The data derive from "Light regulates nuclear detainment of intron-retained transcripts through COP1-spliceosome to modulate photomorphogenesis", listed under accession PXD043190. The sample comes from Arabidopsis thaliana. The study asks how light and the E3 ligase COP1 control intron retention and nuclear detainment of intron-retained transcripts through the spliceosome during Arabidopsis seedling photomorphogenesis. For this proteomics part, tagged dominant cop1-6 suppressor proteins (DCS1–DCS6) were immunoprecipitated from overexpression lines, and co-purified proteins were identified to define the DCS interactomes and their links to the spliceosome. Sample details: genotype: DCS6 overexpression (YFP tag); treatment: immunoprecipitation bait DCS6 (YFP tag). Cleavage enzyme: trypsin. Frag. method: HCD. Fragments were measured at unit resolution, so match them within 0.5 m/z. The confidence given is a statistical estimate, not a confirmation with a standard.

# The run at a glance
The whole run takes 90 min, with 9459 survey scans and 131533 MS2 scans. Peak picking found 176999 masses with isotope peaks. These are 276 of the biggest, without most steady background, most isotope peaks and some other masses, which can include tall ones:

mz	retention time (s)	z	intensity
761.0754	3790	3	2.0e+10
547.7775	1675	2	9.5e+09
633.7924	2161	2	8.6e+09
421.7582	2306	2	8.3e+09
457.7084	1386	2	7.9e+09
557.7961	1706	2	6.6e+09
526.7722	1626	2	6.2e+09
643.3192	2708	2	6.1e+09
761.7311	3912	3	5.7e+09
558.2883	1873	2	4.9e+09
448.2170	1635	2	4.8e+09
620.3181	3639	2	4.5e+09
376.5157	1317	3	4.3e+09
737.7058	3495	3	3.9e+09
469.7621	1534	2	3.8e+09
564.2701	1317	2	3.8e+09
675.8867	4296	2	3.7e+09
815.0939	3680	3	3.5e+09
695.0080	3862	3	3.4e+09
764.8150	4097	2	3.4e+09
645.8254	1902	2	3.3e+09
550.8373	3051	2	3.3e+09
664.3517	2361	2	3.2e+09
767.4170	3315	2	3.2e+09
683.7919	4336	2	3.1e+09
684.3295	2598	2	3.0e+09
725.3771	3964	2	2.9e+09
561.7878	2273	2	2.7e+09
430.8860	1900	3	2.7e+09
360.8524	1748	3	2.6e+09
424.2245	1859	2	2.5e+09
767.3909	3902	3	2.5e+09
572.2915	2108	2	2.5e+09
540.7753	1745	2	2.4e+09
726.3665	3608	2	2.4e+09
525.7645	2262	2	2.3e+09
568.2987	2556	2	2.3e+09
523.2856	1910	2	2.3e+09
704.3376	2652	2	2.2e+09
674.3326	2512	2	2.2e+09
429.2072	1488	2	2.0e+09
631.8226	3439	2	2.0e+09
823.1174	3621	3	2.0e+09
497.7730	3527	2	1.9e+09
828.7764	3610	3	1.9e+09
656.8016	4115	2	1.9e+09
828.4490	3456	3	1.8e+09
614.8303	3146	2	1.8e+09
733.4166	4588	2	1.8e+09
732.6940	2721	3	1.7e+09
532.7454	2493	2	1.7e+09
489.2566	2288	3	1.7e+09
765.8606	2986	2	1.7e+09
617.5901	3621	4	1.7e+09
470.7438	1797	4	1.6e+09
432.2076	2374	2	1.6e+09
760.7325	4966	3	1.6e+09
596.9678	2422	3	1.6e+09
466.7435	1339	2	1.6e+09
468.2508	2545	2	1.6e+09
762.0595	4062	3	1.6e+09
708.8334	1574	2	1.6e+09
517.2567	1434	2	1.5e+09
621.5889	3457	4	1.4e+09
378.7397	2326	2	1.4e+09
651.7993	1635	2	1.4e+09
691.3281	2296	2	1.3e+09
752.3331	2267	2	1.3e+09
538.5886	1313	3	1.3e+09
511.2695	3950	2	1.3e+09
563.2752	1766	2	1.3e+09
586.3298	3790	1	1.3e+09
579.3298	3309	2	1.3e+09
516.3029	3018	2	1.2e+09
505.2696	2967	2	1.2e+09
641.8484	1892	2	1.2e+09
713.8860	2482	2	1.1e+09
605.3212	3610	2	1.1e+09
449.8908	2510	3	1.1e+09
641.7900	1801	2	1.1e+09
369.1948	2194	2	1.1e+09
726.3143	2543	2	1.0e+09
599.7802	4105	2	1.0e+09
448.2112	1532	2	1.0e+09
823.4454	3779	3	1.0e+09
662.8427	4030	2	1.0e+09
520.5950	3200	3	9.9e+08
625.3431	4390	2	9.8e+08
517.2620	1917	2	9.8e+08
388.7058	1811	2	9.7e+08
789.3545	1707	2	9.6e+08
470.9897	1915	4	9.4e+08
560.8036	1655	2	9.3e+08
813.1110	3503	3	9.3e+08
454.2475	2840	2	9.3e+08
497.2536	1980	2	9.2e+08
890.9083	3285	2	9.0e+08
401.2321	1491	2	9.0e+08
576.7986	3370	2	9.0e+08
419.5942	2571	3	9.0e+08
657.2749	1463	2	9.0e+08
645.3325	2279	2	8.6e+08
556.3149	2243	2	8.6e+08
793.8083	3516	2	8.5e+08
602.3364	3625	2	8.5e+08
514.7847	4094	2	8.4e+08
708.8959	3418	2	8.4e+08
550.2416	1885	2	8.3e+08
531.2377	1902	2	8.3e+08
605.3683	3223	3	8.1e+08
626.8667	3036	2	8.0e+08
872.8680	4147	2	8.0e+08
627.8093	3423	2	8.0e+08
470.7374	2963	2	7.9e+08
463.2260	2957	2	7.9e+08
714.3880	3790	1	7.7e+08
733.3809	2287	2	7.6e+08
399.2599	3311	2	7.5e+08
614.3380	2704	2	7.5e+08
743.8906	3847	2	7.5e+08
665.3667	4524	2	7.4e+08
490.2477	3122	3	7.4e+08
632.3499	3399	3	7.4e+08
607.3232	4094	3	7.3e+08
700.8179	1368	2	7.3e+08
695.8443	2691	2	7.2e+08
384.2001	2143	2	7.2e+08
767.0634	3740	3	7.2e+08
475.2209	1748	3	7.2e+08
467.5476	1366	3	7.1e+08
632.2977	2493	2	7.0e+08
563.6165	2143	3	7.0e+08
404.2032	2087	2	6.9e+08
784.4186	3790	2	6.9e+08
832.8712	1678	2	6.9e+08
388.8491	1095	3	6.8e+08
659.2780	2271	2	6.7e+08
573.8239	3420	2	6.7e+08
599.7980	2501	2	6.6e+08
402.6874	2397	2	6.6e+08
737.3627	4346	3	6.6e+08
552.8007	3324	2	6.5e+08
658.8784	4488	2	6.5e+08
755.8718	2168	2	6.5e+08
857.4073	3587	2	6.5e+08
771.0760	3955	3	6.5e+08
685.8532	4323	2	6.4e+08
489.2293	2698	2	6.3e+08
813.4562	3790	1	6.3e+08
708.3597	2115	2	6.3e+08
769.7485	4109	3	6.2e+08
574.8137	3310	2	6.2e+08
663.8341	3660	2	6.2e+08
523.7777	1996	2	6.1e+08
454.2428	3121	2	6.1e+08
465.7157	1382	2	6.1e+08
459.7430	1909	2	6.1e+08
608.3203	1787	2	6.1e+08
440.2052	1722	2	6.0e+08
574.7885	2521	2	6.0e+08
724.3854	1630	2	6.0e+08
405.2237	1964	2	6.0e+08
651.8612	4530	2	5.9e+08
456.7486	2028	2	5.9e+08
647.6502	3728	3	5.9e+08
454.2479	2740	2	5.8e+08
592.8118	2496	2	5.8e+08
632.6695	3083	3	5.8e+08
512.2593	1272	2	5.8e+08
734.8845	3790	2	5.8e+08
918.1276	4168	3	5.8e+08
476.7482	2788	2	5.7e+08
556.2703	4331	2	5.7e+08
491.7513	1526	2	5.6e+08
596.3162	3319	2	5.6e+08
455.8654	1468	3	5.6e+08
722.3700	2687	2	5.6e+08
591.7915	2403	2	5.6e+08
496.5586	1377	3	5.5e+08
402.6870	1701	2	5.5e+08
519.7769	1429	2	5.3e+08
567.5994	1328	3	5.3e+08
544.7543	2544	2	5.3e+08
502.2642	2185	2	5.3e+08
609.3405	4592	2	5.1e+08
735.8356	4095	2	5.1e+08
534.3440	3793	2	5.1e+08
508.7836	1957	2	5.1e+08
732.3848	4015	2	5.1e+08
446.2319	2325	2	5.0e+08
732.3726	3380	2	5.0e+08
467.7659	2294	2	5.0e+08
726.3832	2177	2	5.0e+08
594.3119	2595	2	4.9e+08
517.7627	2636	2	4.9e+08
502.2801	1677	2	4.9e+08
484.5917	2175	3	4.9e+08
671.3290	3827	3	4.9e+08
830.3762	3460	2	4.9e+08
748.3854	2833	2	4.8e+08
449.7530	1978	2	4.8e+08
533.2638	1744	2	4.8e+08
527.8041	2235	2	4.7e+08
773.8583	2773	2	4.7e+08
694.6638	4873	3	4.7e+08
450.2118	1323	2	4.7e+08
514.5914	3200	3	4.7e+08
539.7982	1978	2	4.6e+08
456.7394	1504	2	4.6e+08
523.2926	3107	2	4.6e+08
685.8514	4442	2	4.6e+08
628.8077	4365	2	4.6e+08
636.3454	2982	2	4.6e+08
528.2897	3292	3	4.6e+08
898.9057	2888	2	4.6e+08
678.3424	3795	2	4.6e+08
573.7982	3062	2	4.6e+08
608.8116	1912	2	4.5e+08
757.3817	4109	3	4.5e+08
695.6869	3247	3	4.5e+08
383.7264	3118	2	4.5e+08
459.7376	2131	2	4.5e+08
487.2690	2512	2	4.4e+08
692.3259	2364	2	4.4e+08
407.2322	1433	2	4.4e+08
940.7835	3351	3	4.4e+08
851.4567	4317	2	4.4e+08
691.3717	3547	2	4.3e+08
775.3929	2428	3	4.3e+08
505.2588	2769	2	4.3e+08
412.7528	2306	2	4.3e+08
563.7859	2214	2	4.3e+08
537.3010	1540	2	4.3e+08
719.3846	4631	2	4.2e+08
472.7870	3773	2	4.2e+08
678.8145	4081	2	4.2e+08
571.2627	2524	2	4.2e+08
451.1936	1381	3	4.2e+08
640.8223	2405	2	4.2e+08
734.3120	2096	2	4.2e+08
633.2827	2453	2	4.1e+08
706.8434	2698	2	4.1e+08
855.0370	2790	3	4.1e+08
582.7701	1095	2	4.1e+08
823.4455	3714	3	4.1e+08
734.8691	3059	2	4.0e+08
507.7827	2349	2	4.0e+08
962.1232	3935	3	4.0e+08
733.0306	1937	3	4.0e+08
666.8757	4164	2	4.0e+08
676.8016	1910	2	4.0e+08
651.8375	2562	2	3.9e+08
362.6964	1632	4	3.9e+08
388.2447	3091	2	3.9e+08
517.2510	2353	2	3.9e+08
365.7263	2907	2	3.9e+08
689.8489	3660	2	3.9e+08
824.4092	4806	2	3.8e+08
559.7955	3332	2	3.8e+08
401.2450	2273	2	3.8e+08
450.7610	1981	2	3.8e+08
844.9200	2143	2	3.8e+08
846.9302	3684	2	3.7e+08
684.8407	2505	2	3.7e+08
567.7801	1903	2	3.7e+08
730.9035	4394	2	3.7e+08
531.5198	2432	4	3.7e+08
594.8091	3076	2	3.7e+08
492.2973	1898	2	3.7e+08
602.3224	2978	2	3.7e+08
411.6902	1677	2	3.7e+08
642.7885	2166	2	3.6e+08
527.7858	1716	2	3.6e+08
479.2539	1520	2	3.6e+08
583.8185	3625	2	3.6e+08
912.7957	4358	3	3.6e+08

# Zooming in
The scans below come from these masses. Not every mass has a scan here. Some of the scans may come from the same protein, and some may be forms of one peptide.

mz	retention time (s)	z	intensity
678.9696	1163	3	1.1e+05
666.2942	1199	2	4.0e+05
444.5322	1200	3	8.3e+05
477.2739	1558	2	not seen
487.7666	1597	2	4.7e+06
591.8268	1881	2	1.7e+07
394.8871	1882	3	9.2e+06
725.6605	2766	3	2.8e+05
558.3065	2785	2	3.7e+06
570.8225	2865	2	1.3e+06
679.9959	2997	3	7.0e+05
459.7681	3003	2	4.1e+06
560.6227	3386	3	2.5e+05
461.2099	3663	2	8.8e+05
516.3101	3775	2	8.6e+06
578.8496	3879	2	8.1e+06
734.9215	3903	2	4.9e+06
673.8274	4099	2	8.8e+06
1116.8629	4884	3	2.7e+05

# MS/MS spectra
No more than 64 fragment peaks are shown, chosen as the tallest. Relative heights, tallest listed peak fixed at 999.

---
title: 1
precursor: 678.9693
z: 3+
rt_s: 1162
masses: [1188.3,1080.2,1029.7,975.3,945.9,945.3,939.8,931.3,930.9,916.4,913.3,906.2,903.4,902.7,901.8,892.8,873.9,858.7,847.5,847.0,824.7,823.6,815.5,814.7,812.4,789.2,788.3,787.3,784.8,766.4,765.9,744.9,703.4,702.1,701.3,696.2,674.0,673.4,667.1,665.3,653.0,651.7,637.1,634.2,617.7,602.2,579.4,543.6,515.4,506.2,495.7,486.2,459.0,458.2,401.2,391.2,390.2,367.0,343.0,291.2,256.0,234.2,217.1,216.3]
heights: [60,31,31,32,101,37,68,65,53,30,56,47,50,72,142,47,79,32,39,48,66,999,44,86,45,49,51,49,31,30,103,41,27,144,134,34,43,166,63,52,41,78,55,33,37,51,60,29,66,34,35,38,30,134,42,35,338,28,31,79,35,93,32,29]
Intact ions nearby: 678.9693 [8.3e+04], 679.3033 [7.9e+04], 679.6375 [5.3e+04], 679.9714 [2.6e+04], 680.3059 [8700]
Matched peaks:
- 234.2: y2 +SK
- 291.2: y3 +G
- 390.2: y4 +V
- 634.2: y6 +ED
- 847.0: y16(2+)
- 458.2: b4
- 579.4: b11(2+)
- 701.3: b13(2+) +ED
- 765.9: b14(2+) +E
- 823.6: b15(2+) +D
- 901.8: b17(2+) +VG
- 814.7: b15-18(2+)
- 673.4: precursor-18(3+)
- 391.2: y4 iso1
- 459.0: b4 iso1
Plausible peptides:
1) REGDNSSSRPAEDEDVGSK | confident, 99%

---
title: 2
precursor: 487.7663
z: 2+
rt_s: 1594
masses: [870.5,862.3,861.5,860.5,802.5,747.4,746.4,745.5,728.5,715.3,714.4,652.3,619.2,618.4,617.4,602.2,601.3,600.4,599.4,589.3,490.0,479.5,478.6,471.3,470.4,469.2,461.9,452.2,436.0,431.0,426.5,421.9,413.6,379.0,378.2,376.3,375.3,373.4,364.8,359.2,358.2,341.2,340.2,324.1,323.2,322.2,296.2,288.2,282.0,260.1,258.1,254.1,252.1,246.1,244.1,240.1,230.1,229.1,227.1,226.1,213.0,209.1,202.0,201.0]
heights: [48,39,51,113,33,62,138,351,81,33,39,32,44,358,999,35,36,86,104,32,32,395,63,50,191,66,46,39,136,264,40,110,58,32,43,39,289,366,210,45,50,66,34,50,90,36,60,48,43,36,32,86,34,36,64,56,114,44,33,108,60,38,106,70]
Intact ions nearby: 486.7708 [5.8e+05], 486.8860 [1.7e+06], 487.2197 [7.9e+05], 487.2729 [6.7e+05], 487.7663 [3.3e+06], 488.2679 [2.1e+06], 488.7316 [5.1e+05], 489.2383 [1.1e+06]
Matched peaks:
- 288.2: y2 +LR
- 375.3: y3 +S
- 617.4: y5 +EL
- 745.5: y6 +K
- 373.4: y6(2+)
- 860.5: y7 +D
- 431.0: y7(2+)
- 230.1: b2 +ND
- 470.4: y4-18
- 599.4: y5-18
- 728.5: y6-17
- 421.9: y7-18(2+)
- 340.2: b3-18
- 341.2: b3-17
- 469.2: b4-18
- 202.0: a2
- 376.3: y3 iso1
- 618.4: y5 iso1
- 746.4: y6 iso1
- 861.5: y7 iso1
Plausible peptides:
1) NDKELSLR | confident, 99%

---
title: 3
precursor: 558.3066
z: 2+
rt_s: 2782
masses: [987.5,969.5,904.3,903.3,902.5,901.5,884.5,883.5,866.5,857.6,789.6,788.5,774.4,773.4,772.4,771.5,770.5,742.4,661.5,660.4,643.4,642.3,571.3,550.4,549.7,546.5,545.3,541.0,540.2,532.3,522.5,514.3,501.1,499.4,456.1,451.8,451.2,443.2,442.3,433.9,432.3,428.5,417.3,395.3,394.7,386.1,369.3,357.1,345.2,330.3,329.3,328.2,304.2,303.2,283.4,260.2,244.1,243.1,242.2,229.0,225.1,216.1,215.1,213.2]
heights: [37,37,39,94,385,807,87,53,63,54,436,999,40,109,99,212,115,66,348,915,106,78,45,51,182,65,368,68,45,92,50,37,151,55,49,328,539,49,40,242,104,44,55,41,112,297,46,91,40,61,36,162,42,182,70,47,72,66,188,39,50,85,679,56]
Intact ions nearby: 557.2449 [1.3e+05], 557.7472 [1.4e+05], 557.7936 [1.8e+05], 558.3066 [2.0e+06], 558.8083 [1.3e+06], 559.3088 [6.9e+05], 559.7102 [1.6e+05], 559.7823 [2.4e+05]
Matched peaks:
- 303.2: y2 +RK
- 432.3: y3 +E
- 545.3: y4 +L
- 660.4: y5 +D
- 788.5: y6 +Q
- 394.7: y6(2+)
- 901.5: y7 +L
- 451.2: y7(2+)
- 501.1: y8(2+) +V
- 215.1: b2 +DV
- 328.2: b3 +L
- 456.1: b4 +Q
- 571.3: b5 +D
- 969.5: b8 +LER
- 642.3: y5-18
- 643.4: y5-17
- 770.5: y6-18
- 771.5: y6-17
- 883.5: y7-18
- 884.5: y7-17
- 546.5: y4 iso1
- 661.5: y5 iso1
- 772.4: y6-17 iso1
- 789.6: y6 iso1
- 902.5: y7 iso1
Plausible peptides:
1) DVLQDLERK | confident, 99%

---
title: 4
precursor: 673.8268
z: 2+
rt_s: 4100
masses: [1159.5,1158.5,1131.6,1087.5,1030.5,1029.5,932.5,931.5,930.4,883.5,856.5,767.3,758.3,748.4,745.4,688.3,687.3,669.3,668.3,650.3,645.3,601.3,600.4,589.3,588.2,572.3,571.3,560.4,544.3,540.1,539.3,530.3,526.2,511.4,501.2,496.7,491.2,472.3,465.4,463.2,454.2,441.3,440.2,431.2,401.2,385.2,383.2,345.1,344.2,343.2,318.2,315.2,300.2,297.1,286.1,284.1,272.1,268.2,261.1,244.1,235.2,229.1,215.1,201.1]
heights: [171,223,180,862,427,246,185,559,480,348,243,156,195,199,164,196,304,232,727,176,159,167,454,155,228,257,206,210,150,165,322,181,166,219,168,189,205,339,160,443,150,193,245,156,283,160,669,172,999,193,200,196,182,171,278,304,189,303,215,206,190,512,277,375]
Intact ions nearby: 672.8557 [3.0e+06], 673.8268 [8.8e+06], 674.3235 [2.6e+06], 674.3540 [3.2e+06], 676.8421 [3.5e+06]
Matched peaks:
- 318.2: y3 +EVA
- 589.3: y6 +DGV
- 856.5: y9 +PVA
- 229.1: b2 +LD
- 344.2: b3 +D
- 491.2: b4 +F
- 588.2: b5 +P
- 687.3: b6 +V
- 758.3: b7 +A
- 930.4: b9 +DG
- 1029.5: b10 +V
- 1158.5: b11 +E
- 571.3: y6-18
- 201.1: a2
- 463.2: a4
- 1159.5: b11 iso1
Plausible peptides:
1) LDDFPVADGVEVA | confident, 99%

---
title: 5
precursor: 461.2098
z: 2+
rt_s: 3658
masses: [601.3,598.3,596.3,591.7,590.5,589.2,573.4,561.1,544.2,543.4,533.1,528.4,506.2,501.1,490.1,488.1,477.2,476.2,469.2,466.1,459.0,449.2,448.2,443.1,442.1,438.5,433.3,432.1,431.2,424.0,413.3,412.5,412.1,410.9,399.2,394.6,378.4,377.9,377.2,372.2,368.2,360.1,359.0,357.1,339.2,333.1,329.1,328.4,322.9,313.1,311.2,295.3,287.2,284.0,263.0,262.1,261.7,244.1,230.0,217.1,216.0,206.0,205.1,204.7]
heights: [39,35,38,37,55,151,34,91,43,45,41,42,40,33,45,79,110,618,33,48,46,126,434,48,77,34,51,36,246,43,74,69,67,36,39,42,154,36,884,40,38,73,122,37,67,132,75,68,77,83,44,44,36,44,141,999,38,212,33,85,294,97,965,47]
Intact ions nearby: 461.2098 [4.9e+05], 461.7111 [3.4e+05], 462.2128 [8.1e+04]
Matched peaks:
- 205.1: y1 +W
- 333.1: y3 +AG
- 377.2: b3 +M(ox)ND
- 476.2: b4 +V
- 589.2: b5 +I
- 359.0: b3-18
- 244.1: b2-18 or y2-18
- 262.1: y2 or b2
- 477.2: b4 iso1
Plausible peptides:
1) M(ox)NDVIAGW | probable, 90%

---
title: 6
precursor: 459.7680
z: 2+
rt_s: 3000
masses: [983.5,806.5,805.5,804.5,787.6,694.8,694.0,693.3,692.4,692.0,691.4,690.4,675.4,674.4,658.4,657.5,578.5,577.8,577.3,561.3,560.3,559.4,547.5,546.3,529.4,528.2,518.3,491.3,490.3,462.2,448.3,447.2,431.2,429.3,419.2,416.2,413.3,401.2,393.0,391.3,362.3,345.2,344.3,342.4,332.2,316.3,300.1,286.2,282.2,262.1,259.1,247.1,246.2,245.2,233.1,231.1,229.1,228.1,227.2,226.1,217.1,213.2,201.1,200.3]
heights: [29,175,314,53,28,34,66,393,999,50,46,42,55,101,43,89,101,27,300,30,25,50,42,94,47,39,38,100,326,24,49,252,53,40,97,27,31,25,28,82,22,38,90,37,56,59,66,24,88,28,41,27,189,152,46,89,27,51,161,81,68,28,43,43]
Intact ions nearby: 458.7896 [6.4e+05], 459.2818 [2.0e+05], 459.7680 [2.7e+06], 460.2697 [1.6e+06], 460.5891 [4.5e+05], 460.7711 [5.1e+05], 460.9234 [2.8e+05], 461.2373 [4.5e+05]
Matched peaks:
- 246.2: y2 +VK
- 490.3: y4 +PF
- 577.3: y5 +S
- 692.4: y6 +D
- 805.5: y7 +I
- 227.2: b2 +LI
- 429.3: b4 +DS
- 559.4: y5-18
- 674.4: y6-18
- 491.3: y4 iso1
- 693.3: y6 iso1
- 806.5: y7 iso1
Plausible peptides:
1) LIDSPFVK | confident, 99%

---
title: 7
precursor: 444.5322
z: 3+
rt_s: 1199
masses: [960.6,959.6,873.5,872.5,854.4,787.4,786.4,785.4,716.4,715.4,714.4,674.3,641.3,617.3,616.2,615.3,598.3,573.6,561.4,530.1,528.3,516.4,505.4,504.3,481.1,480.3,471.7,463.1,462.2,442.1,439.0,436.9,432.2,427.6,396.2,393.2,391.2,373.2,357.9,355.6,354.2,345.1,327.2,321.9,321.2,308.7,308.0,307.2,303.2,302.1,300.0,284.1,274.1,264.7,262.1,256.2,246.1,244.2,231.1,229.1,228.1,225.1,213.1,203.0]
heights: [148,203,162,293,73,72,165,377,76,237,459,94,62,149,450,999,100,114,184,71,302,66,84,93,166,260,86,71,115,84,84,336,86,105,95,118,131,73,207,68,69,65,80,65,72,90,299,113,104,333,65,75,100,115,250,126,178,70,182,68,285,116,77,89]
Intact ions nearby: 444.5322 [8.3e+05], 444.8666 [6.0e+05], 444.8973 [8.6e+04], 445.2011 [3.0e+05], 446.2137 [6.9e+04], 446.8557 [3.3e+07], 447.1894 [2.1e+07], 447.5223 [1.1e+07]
Matched peaks:
- 262.1: y2 +SR
- 391.2: y3 +E
- 528.3: y4 +H
- 264.7: y4(2+)
- 615.3: y5 +S
- 714.4: y6 +V
- 357.9: y6(2+)
- 785.4: y7 +A
- 393.2: y7(2+)
- 872.5: y8 +S
- 436.9: y8(2+)
- 959.6: y9 +S
- 480.3: y9(2+)
- 573.6: y11(2+) +DA
- 302.1: b3 +ADD
- 244.2: y2-18
- 598.3: y5-17
- 854.4: y8-18
- 284.1: b3-18
- 462.2: b10-18(2+)
- 345.1: a4
- 432.2: a5
- 274.1: b6(2+) or a3
- 616.2: y5 iso1
- 715.4: y6 iso1
- 786.4: y7 iso1
- 873.5: y8 iso1
- 960.6: y9 iso1
Plausible peptides:
1) ADDASSAVSHESR | confident, 99%

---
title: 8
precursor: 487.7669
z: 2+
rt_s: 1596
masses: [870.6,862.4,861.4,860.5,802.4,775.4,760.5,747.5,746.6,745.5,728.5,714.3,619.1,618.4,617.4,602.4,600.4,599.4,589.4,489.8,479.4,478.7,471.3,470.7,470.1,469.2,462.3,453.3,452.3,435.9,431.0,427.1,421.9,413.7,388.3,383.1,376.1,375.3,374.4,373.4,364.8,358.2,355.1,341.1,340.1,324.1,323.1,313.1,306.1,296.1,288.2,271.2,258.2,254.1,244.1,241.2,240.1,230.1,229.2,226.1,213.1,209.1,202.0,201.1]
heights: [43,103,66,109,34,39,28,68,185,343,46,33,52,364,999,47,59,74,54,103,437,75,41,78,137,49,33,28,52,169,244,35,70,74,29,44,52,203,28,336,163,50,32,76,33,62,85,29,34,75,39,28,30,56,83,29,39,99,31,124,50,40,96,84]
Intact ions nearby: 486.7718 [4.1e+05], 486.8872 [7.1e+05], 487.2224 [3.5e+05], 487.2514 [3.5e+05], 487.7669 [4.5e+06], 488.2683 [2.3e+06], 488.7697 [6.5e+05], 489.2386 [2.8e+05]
The same precursor as scan 2 and at about the same time. The peaks in common include scan 2's b2, y2, y3, y5, y6, y6(2+), y7 and y7(2+).
Matched peaks:
- 288.2: y2 +LR
- 375.3: y3 +S
- 617.4: y5 +EL
- 745.5: y6 +K
- 373.4: y6(2+)
- 860.5: y7 +D
- 431.0: y7(2+)
- 230.1: b2 +ND
- 244.1: b4(2+) +KE
- 271.2: y2-17
- 471.3: y4-17
- 599.4: y5-18
- 728.5: y6-17
- 213.1: b2-17
- 340.1: b3-18
- 341.1: b3-17
- 469.2: b4-18
- 202.0: a2
- 376.1: y3 iso1
- 618.4: y5 iso1
- 746.6: y6 iso1
- 861.4: y7 iso1
Plausible peptides:
1) NDKELSLR | confident, 99%

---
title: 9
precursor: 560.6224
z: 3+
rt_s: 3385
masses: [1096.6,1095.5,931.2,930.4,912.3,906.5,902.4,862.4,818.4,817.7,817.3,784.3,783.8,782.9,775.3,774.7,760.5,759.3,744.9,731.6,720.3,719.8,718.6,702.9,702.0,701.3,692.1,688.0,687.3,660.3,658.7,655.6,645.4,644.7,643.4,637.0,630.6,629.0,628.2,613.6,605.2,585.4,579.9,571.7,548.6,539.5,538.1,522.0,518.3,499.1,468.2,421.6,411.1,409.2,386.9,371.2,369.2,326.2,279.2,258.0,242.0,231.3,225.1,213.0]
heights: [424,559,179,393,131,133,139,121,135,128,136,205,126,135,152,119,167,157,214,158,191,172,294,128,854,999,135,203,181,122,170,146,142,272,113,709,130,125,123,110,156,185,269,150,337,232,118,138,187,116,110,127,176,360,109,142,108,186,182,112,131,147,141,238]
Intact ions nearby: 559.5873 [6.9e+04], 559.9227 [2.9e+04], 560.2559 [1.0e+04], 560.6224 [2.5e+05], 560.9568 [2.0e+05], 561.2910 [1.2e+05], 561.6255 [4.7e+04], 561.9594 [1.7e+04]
Matched peaks:
- 279.2: y2 +LF
- 1095.5: y9
- 548.6: y9(2+)
- 655.6: y11(2+) +TL
- 784.3: y13(2+) +KE
- 371.2: b3 +IKE
- 585.4: b5 +TL
- 579.9: b10(2+)
- 701.3: b12(2+) +WG
- 1096.6: y9 iso1
Plausible peptides:
1) IKETLPSDHHWGLF | confident, 99%

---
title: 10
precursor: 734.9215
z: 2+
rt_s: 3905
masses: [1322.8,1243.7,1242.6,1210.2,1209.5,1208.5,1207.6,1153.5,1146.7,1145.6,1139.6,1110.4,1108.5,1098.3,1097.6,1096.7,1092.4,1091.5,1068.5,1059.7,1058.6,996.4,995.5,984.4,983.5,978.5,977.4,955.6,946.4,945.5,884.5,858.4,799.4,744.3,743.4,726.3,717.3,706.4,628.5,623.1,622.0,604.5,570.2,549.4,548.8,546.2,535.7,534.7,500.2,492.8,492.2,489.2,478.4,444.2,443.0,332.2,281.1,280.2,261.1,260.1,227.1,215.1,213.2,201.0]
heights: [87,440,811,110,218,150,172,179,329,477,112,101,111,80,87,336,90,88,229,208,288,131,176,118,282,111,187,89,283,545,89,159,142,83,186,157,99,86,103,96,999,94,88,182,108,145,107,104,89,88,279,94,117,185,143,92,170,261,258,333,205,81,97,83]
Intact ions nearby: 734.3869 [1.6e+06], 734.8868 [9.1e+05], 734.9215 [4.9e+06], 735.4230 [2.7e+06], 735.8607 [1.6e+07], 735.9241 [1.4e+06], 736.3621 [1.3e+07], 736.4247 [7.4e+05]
Matched peaks:
- 260.1: y2 +IQ
- 628.5: y5 +RLV
- 743.4: y6 +D
- 858.4: y7 +D
- 945.5: y8 +S
- 1058.6: y9 +L
- 1145.6: y10 +S
- 1242.6: y11 +P
- 622.0: y11(2+)
- 227.1: b2 +IL
- 1209.5: b11
- 1322.8: b12 +I
- 1092.4: b10-18
- 744.3: y6 iso1
- 946.4: y8 iso1
- 1059.7: y9 iso1
- 1146.7: y10 iso1
- 1243.7: y11 iso1
Plausible peptides:
1) ILPSLSDDRLVIQ | confident, 99%

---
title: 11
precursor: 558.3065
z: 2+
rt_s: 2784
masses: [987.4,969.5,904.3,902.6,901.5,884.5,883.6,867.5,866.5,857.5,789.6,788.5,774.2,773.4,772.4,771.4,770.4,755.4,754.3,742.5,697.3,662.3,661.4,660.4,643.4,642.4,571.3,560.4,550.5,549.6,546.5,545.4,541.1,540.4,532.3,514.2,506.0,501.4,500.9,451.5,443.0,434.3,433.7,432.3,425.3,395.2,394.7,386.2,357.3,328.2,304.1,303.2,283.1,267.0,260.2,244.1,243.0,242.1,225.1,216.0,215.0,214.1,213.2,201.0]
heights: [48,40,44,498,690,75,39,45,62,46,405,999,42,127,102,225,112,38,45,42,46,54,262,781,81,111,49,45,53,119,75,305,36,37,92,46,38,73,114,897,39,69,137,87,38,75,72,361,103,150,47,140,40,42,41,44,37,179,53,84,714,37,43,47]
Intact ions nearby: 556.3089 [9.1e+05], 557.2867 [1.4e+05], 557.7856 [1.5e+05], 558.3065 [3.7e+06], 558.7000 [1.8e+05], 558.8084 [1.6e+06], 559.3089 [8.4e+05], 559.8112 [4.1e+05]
The same precursor as scan 3 and at about the same time. Shared peaks include that scan's y2, y3, y4, y5, y6, y7, y7(2+) and y8(2+).
Matched peaks:
- 303.2: y2 +RK
- 432.3: y3 +E
- 545.4: y4 +L
- 660.4: y5 +D
- 788.5: y6 +Q
- 901.5: y7 +L
- 451.5: y7(2+)
- 500.9: y8(2+) +V
- 215.0: b2 +DV
- 328.2: b3 +L
- 571.3: b5 +QD
- 969.5: b8 +LER
- 642.4: y5-18
- 770.4: y6-18
- 771.4: y6-17
- 883.6: y7-18
- 884.5: y7-17
- 549.6: precursor-18(2+)
- 546.5: y4 iso1
- 661.4: y5 iso1
- 772.4: y6-17 iso1
- 789.6: y6 iso1
- 902.6: y7 iso1
Plausible peptides:
1) DVLQDLERK | confident, 99%

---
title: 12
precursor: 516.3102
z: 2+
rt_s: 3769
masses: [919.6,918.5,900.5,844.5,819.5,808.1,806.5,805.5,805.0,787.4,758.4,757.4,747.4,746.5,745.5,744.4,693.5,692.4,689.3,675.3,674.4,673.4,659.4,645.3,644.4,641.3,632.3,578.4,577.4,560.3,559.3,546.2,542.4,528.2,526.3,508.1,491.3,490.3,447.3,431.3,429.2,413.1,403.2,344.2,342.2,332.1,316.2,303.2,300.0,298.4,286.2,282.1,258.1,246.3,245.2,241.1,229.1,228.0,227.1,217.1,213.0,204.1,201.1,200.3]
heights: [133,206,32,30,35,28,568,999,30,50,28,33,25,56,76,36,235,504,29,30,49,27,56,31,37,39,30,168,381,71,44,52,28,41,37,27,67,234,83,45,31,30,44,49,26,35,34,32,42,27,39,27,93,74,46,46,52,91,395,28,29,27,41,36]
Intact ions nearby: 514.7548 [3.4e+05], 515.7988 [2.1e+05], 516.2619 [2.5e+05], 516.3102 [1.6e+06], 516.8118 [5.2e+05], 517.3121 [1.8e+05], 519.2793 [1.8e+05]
Compared with scan 6, the neutral mass is about 113.08 Da heavier. Shared peaks include scan 6's b2, y2, y4, y5, y6 and y7. Shifted by that mass: that scan's b4 to 542.4 (b5 here).
Matched peaks:
- 246.3: y2 +VK
- 490.3: y4 +PF
- 577.4: y5 +S
- 692.4: y6 +D
- 805.5: y7 +I
- 918.5: y8 +L
- 227.1: b2 +LL
- 542.4: b5 +IDS
- 559.3: y5-18
- 560.3: y5-17
- 674.4: y6-18
- 787.4: y7-18
- 491.3: y4 iso1
- 578.4: y5 iso1
- 693.5: y6 iso1
- 806.5: y7 iso1
- 919.6: y8 iso1
Plausible peptides:
1) LLIDSPFVK | confident, 99%

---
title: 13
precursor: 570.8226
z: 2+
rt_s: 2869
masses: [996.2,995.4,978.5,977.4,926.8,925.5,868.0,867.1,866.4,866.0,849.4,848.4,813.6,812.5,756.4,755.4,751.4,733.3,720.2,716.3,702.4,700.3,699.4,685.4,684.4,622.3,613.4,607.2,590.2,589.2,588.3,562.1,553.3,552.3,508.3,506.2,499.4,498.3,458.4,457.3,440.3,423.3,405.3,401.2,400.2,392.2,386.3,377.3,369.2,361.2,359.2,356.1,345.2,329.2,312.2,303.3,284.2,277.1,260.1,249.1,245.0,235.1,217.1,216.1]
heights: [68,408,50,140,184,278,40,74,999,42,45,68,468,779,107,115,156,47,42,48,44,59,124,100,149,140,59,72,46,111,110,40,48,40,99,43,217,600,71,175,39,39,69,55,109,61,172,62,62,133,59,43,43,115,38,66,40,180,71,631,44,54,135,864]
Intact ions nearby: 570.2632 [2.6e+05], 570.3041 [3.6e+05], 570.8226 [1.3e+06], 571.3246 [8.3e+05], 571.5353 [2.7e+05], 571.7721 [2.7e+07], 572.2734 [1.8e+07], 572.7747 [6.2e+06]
Matched peaks:
- 401.2: y3 +LIR
- 498.3: y4 +P
- 613.4: y5 +D
- 684.4: y6 +A
- 755.4: y7 +A
- 812.5: y8 +G
- 925.5: y9 +I
- 216.1: b2 +TN
- 329.2: b3 +I
- 386.3: b4 +G
- 457.3: b5 +A
- 312.2: b3-17
- 369.2: b4-17
- 440.3: b5-17
- 458.4: b5 iso1
- 499.4: y4 iso1
- 813.6: y8 iso1
Plausible peptides:
1) TNIGAADPLIR | confident, 99%

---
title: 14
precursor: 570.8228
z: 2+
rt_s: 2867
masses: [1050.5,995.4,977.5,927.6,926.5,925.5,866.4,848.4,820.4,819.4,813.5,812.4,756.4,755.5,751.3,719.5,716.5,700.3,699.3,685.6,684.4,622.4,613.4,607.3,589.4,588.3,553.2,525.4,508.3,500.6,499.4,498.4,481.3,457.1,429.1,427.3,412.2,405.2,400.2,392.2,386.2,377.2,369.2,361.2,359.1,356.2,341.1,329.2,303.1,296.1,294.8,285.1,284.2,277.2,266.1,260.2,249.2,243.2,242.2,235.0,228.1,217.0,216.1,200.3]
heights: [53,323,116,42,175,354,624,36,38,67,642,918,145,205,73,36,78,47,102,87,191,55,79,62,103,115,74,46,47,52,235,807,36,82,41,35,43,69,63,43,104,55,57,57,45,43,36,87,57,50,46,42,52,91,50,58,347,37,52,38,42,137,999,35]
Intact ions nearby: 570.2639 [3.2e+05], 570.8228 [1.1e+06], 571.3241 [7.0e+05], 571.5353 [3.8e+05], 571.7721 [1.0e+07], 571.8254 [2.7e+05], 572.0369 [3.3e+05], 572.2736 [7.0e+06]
Same precursor as scan 13 and at about the same time. Recurring here: scan 13's b4, b5, y4, y5, y6, y7, y8 and y9.
Matched peaks:
- 498.4: y4
- 613.4: y5 +D
- 684.4: y6 +A
- 755.5: y7 +A
- 812.4: y8 +G
- 925.5: y9 +I
- 216.1: b2 +TN
- 329.2: b3 +I
- 386.2: b4 +G
- 457.1: b5 +A
- 481.3: y4-17
- 499.4: y4 iso1
- 926.5: y9 iso1
Plausible peptides:
1) TNIGAADPLIR | confident, 99%

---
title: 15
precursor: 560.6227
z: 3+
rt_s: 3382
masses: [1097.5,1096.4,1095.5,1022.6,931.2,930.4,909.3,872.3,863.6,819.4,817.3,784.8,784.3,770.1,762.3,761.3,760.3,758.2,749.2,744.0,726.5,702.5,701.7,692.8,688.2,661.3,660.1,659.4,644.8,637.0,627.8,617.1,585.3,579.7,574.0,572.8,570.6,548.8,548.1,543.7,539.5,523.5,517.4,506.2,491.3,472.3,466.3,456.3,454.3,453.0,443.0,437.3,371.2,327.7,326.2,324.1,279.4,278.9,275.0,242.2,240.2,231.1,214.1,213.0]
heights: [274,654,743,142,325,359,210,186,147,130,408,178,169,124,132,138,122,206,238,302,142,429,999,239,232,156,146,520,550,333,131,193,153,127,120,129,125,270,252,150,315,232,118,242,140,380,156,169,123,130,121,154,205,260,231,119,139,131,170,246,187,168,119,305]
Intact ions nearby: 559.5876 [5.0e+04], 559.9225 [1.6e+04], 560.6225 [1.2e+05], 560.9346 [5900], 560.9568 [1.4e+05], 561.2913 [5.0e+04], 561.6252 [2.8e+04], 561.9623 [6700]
Same precursor as scan 9 and at about the same time. Recurring here: that scan's b3, b5, b10(2+), b12(2+), y2, y9 and y13(2+).
Matched peaks:
- 279.4: y2 +LF
- 659.4: y5 +HWG
- 456.3: y7(2+) +DH
- 1095.5: y9 +PS
- 784.3: y13(2+)
- 242.2: b2 +IK
- 371.2: b3 +E
- 472.3: b4 +T
- 585.3: b5 +L
- 443.0: b8(2+) +PSD
- 579.7: b10(2+) +HH
- 701.7: b12(2+) +WG
- 758.2: b13(2+) +L
- 454.3: b4-18
- 1096.4: y9 iso1
Plausible peptides:
1) IKETLPSDHHWGLF | confident, 99%

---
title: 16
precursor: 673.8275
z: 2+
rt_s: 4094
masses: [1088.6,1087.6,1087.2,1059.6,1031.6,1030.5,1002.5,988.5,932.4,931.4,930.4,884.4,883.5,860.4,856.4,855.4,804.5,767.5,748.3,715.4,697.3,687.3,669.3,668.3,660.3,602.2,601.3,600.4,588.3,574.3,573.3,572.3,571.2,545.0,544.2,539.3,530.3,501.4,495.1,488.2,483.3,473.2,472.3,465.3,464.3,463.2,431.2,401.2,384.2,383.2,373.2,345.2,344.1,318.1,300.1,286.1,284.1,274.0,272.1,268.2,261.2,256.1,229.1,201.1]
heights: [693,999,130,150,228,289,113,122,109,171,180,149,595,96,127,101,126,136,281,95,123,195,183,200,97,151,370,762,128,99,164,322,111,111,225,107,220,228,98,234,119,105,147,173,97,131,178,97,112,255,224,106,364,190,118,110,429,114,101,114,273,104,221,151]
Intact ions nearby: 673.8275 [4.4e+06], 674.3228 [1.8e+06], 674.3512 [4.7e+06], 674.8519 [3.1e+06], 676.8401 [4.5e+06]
Same precursor as scan 4 and at about the same time. Shared peaks include scan 4's b2, b3, b5, b6, b9, y3 and y9.
Matched peaks:
- 318.1: y3 +EVA
- 660.3: y7
- 856.4: y9 +PV
- 229.1: b2 +LD
- 344.1: b3 +D
- 588.3: b5 +FP
- 687.3: b6 +V
- 930.4: b9 +ADG
- 300.1: y3-18
- 855.4: b8-18
- 201.1: a2
- 463.2: a4
Plausible peptides:
1) LDDFPVADGVEVA | likely, 65%

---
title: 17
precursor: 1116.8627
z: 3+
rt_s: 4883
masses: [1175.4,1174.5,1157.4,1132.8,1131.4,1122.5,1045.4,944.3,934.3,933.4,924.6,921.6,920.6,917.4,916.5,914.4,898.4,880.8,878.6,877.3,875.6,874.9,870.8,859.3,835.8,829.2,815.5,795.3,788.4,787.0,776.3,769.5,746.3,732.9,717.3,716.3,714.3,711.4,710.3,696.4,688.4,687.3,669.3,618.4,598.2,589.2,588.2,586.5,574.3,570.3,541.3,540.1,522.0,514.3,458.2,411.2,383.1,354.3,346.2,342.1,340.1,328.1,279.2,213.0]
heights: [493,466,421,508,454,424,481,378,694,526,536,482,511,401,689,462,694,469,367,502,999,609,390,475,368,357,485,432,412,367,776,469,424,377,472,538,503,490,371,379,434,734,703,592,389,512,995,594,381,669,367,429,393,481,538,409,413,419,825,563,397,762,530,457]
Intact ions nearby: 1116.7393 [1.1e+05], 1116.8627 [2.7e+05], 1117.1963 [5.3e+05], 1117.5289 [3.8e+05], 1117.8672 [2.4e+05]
Matched peaks:
- 279.2: y2 +FL
- 618.4: y5 +PIE
- 746.3: y6 +K
- 920.6: y8 +SS
- 1122.5: y10 +SD
- 874.9: y16(2+)
- 924.6: y17(2+) +V
- 346.2: b3 +DTE
- 588.2: b5 +LE
- 687.3: b6 +V
- 788.4: b7 +T
- 916.5: b8 +Q
- 1045.4: b9 +E
- 1174.5: b10 +E
- 589.2: b5 iso1
- 688.4: b6 iso1
- 917.4: b8 iso1
Plausible peptides:
1) DTELEVTQEELDVVPTPDESSDSSKPIEFL | confident, 99%

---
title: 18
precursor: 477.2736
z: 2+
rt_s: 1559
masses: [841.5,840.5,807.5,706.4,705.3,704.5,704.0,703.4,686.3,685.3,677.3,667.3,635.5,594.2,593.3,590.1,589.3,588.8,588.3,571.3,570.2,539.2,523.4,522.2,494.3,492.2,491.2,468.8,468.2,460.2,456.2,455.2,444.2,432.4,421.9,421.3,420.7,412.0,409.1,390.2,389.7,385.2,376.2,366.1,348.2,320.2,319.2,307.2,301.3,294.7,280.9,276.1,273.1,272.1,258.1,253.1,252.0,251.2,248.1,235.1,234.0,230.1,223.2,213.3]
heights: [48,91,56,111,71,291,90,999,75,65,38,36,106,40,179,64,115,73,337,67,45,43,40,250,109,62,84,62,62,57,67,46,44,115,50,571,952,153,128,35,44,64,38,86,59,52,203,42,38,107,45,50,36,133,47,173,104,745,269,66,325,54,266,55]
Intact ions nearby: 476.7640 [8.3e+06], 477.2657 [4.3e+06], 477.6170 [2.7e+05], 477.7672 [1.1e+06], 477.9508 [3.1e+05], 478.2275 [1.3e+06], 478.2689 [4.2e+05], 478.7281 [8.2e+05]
Matched peaks:
- 248.1: y2 +TK
- 319.2: y3 +A
- 432.4: y4 +L
- 588.3: y6 +GV
- 294.7: y6(2+)
- 703.4: y7 +D
- 840.5: y8 +H
- 420.7: y8(2+)
- 251.2: b2 +LH
- 366.1: b3 +D
- 522.2: b5 +GV
- 635.5: b6 +L
- 706.4: b7 +A
- 807.5: b8 +T
- 230.1: y2-18
- 685.3: y7-18
- 348.2: b3-18
- 223.2: a2
- 494.3: a5
- 523.4: b5 iso1
- 841.5: y8 iso1
Plausible peptides:
1) LHDGVLATK | confident, 99%

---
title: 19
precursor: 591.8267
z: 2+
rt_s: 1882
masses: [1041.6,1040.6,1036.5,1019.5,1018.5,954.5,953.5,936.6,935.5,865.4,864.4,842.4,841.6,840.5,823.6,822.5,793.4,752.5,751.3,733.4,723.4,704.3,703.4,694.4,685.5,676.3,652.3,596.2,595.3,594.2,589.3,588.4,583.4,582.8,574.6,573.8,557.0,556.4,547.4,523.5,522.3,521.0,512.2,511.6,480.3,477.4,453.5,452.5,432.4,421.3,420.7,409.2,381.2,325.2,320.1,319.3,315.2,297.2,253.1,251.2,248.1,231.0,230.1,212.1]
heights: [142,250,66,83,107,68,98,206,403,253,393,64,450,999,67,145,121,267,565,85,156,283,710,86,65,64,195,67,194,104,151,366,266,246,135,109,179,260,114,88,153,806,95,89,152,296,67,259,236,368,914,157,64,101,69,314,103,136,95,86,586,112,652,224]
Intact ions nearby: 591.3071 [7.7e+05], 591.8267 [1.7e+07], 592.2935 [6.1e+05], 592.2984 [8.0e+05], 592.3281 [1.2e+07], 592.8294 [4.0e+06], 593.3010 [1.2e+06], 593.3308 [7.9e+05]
Compared with scan 18, the neutral mass is about 229.11 Da heavier. The peaks in common include scan 18's y2, y3, y4, y6, y7, y8 and y8(2+). Moved by the same mass: scan 18's b2 to 480.3 (b5 here), b3 to 595.3 (b6 here), b5 to 751.3 (b8 here), b6 to 864.4 (b9 here), b7 to 935.5 (b10 here).
Matched peaks:
- 248.1: y2 +TK
- 319.3: y3 +A
- 432.4: y4 +L
- 588.4: y6 +GV
- 703.4: y7 +D
- 840.5: y8 +H
- 420.7: y8(2+)
- 953.5: y9 +L
- 477.4: y9(2+)
- 1040.6: y10 +S
- 521.0: y10(2+)
- 556.4: y11(2+) +A
- 230.1: b3 +AAS
- 480.3: b5 +LH
- 595.3: b6 +D
- 652.3: b7 +G
- 751.3: b8 +V
- 864.4: b9 +L
- 935.5: b10 +A
- 1036.5: b11 +T
- 685.5: y7-18
- 212.1: b3-18
- 325.2: b4-18
- 733.4: b8-18
- 1018.5: b11-18
- 315.2: a4
- 723.4: a8
- 582.8: precursor-18(2+)
- 589.3: y6 iso1
- 596.2: b6 iso1
- 704.3: y7 iso1
- 752.5: b8 iso1
- 841.6: y8 iso1
- 865.4: b9 iso1
- 954.5: y9 iso1
- 1019.5: b11-18 iso1
- 1041.6: y10 iso1
Plausible peptides:
1) AASLHDGVLATK | confident, 99%

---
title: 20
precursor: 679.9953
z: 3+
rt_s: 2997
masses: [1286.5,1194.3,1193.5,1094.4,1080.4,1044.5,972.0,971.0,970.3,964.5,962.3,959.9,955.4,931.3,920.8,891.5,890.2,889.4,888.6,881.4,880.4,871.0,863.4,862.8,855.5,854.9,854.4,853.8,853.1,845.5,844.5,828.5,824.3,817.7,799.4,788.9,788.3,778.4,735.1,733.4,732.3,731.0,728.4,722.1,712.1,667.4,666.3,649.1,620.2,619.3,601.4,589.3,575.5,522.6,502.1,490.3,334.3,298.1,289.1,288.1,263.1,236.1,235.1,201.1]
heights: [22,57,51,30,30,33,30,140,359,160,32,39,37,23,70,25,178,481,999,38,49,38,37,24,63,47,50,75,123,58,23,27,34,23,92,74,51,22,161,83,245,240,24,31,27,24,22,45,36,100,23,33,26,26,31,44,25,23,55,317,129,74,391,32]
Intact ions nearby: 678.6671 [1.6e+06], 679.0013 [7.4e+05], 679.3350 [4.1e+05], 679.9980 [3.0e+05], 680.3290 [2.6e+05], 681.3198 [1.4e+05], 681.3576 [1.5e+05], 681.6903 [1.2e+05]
Matched peaks:
- 288.1: y2 +LR
- 490.3: y4 +SD
- 619.3: y5 +E
- 732.3: y6 +L
- 845.5: y7 +I
- 666.3: y11(2+)
- 731.0: y12(2+) +E
- 788.3: y13(2+) +D
- 853.1: y14(2+) +E
- 888.6: y15(2+) +A
- 970.3: y16(2+) +Y
- 263.1: b2 +VY
- 334.3: b3 +A
- 863.4: b7
- 1193.5: b10 +SEN
- 235.1: a2
- 620.2: y5 iso1
- 733.4: y6 iso1
Plausible peptides:
1) VYAEDERSENILESDLR | confident, 99%

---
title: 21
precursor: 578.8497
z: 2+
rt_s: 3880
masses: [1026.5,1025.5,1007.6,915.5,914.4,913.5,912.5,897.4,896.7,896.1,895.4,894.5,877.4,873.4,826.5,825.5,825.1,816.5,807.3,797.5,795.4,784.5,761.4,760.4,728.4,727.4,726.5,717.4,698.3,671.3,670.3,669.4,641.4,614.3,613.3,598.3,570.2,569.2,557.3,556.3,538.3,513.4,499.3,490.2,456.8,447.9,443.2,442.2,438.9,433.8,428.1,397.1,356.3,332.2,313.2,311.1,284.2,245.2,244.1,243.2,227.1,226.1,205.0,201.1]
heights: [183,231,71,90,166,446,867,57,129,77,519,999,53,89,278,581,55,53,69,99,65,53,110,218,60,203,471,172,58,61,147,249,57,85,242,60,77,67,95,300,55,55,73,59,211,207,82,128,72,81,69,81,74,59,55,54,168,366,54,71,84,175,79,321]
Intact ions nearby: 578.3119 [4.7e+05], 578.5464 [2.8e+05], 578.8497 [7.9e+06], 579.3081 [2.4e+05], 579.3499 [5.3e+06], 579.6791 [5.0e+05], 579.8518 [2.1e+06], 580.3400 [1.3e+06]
Matched peaks:
- 245.2: y2 +LL
- 332.2: y3 +S
- 313.2: b3 +KAL
- 442.2: b4 +E
- 499.3: b5 +G
- 556.3: b6 +G
- 669.4: b7 +L
- 726.5: b8 +G
- 825.5: b9 +V
- 912.5: b10 +S
- 456.8: b10(2+)
- 1025.5: b11 +L
- 538.3: b6-18
- 894.5: b10-18
- 1007.6: b11-18
- 797.5: a9
- 557.3: b6 iso1
- 727.4: b8 iso1
- 895.4: b10-18 iso1
- 913.5: b10 iso1
- 1026.5: b11 iso1
Plausible peptides:
1) KALEGGLGVSLL | confident, 99%

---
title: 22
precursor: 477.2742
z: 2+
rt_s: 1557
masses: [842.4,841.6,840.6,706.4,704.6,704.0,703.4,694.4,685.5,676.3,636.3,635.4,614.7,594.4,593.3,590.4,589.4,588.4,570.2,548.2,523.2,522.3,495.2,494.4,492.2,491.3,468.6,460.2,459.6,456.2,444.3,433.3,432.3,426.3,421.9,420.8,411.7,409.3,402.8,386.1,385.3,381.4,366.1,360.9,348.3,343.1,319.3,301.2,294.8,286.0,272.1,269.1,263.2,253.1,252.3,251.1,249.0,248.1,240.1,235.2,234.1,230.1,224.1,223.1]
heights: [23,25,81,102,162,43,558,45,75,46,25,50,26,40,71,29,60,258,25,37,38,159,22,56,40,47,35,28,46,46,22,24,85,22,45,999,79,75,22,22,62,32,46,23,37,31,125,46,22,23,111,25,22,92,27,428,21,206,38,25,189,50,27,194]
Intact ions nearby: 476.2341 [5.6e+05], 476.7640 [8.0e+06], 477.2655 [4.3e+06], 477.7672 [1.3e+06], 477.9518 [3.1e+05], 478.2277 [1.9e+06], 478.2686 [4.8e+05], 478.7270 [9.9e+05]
Same precursor as scan 18 and at about the same time. Recurring here: scan 18's b7, y2, y3, y4, y6, y7, y8 and y8(2+).
Matched peaks:
- 248.1: y2 +TK
- 319.3: y3 +A
- 432.3: y4 +L
- 588.4: y6 +GV
- 703.4: y7 +D
- 840.6: y8 +H
- 420.8: y8(2+)
- 251.1: b2 +LH
- 522.3: b5 +DGV
- 635.4: b6 +L
- 706.4: b7 +A
- 301.2: y3-18
- 685.5: y7-18
- 348.3: b3-18
- 223.1: a2
- 433.3: y4 iso1
- 523.2: b5 iso1
- 589.4: y6 iso1
- 636.3: b6 iso1
- 841.6: y8 iso1
Plausible peptides:
1) LHDGVLATK | confident, 99%

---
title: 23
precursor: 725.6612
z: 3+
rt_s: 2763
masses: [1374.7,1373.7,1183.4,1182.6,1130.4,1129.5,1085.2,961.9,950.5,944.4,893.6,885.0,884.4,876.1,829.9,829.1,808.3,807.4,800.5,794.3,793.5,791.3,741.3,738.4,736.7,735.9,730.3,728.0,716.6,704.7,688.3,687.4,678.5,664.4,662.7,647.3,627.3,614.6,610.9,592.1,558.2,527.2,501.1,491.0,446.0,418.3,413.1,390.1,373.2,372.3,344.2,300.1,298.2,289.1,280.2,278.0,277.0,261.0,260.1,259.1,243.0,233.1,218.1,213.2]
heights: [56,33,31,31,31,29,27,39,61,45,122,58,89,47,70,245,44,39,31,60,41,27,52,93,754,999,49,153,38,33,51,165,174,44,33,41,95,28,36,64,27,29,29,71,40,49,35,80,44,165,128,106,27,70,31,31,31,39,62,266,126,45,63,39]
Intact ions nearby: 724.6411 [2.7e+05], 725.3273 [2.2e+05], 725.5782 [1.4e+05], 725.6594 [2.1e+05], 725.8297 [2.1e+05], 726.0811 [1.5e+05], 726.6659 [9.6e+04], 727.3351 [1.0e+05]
Matched peaks:
- 218.1: y2 +AK
- 289.1: y3 +A
- 418.3: y4 +E
- 807.4: y7 +EPY
- 944.4: y8 +H
- 1129.5: y10 +AN
- 1373.7: y12 +PF
- 687.4: y12(2+)
- 735.9: y13(2+) +P
- 800.5: y14(2+) +E
- 829.1: y15(2+) +G
- 893.6: y16(2+) +E
- 277.0: b2 +EM(ox)
- 390.1: b3 +L
- 884.4: y16-18(2+)
- 259.1: b2-18
- 372.3: b3-18
- 501.1: b4-18
- 558.2: b5-18
- 678.5: y6 or y12-18(2+)
- 373.2: b3-18 iso1
Plausible peptides:
1) EM(ox)LEGEPPFANHEPYEAAK | confident, 99%

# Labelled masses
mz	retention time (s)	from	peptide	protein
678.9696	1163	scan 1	REGDNSSSRPAEDEDVGSK	VPS9A
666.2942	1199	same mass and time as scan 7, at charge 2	ADDASSAVSHESR	Transmembrane protein (A0A5S9XYB9)
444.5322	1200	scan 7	ADDASSAVSHESR	Transmembrane protein (A0A5S9XYB9)
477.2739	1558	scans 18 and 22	LHDGVLATK	MEE13.8
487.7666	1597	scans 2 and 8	NDKELSLR	MEE13.8
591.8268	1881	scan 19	AASLHDGVLATK	MEE13.8
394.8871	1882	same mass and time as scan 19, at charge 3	AASLHDGVLATK	MEE13.8
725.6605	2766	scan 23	EM(ox)LEGEPPFANHEPYEAAK	VIK
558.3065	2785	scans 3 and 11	DVLQDLERK	MEE13.8
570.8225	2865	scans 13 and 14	TNIGAADPLIR	MEE13.8
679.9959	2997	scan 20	VYAEDERSENILESDLR	At2g02160
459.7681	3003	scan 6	LIDSPFVK	MEE13.8
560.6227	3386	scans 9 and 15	IKETLPSDHHWGLF	VIK
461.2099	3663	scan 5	M(ox)NDVIAGW	MEE13.8
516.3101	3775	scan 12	LLIDSPFVK	MEE13.8
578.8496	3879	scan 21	KALEGGLGVSLL	MEE13.8
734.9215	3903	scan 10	ILPSLSDDRLVIQ	VIK
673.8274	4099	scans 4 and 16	LDDFPVADGVEVA	MEE13.8
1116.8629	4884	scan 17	DTELEVTQEELDVVPTPDESSDSSKPIEFL	MEE13.8

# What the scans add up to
- Scans 2, 3, 4, 5, 6, 8, 11, 12, 13, 14, 17, 18, 19, 21 and 22: 11 peptides of P-loop containing nucleoside triphosphate hydrolases superfamily protein (MEE13.8, F4K1G7). These scans cover residues 98-105, 201-209, 280-309, 647-657, 705-716, 719-730, 737-744, 764-772 and 852-864 of its 961 residues. Scan 16 may belong here too.
- Scans 9, 10, 15 and 23: 3 peptides of Serine/threonine-protein kinase VIK (VIK, Q9XI87). These scans cover residues 191-203, 358-376 and 423-436 of its 438 residues.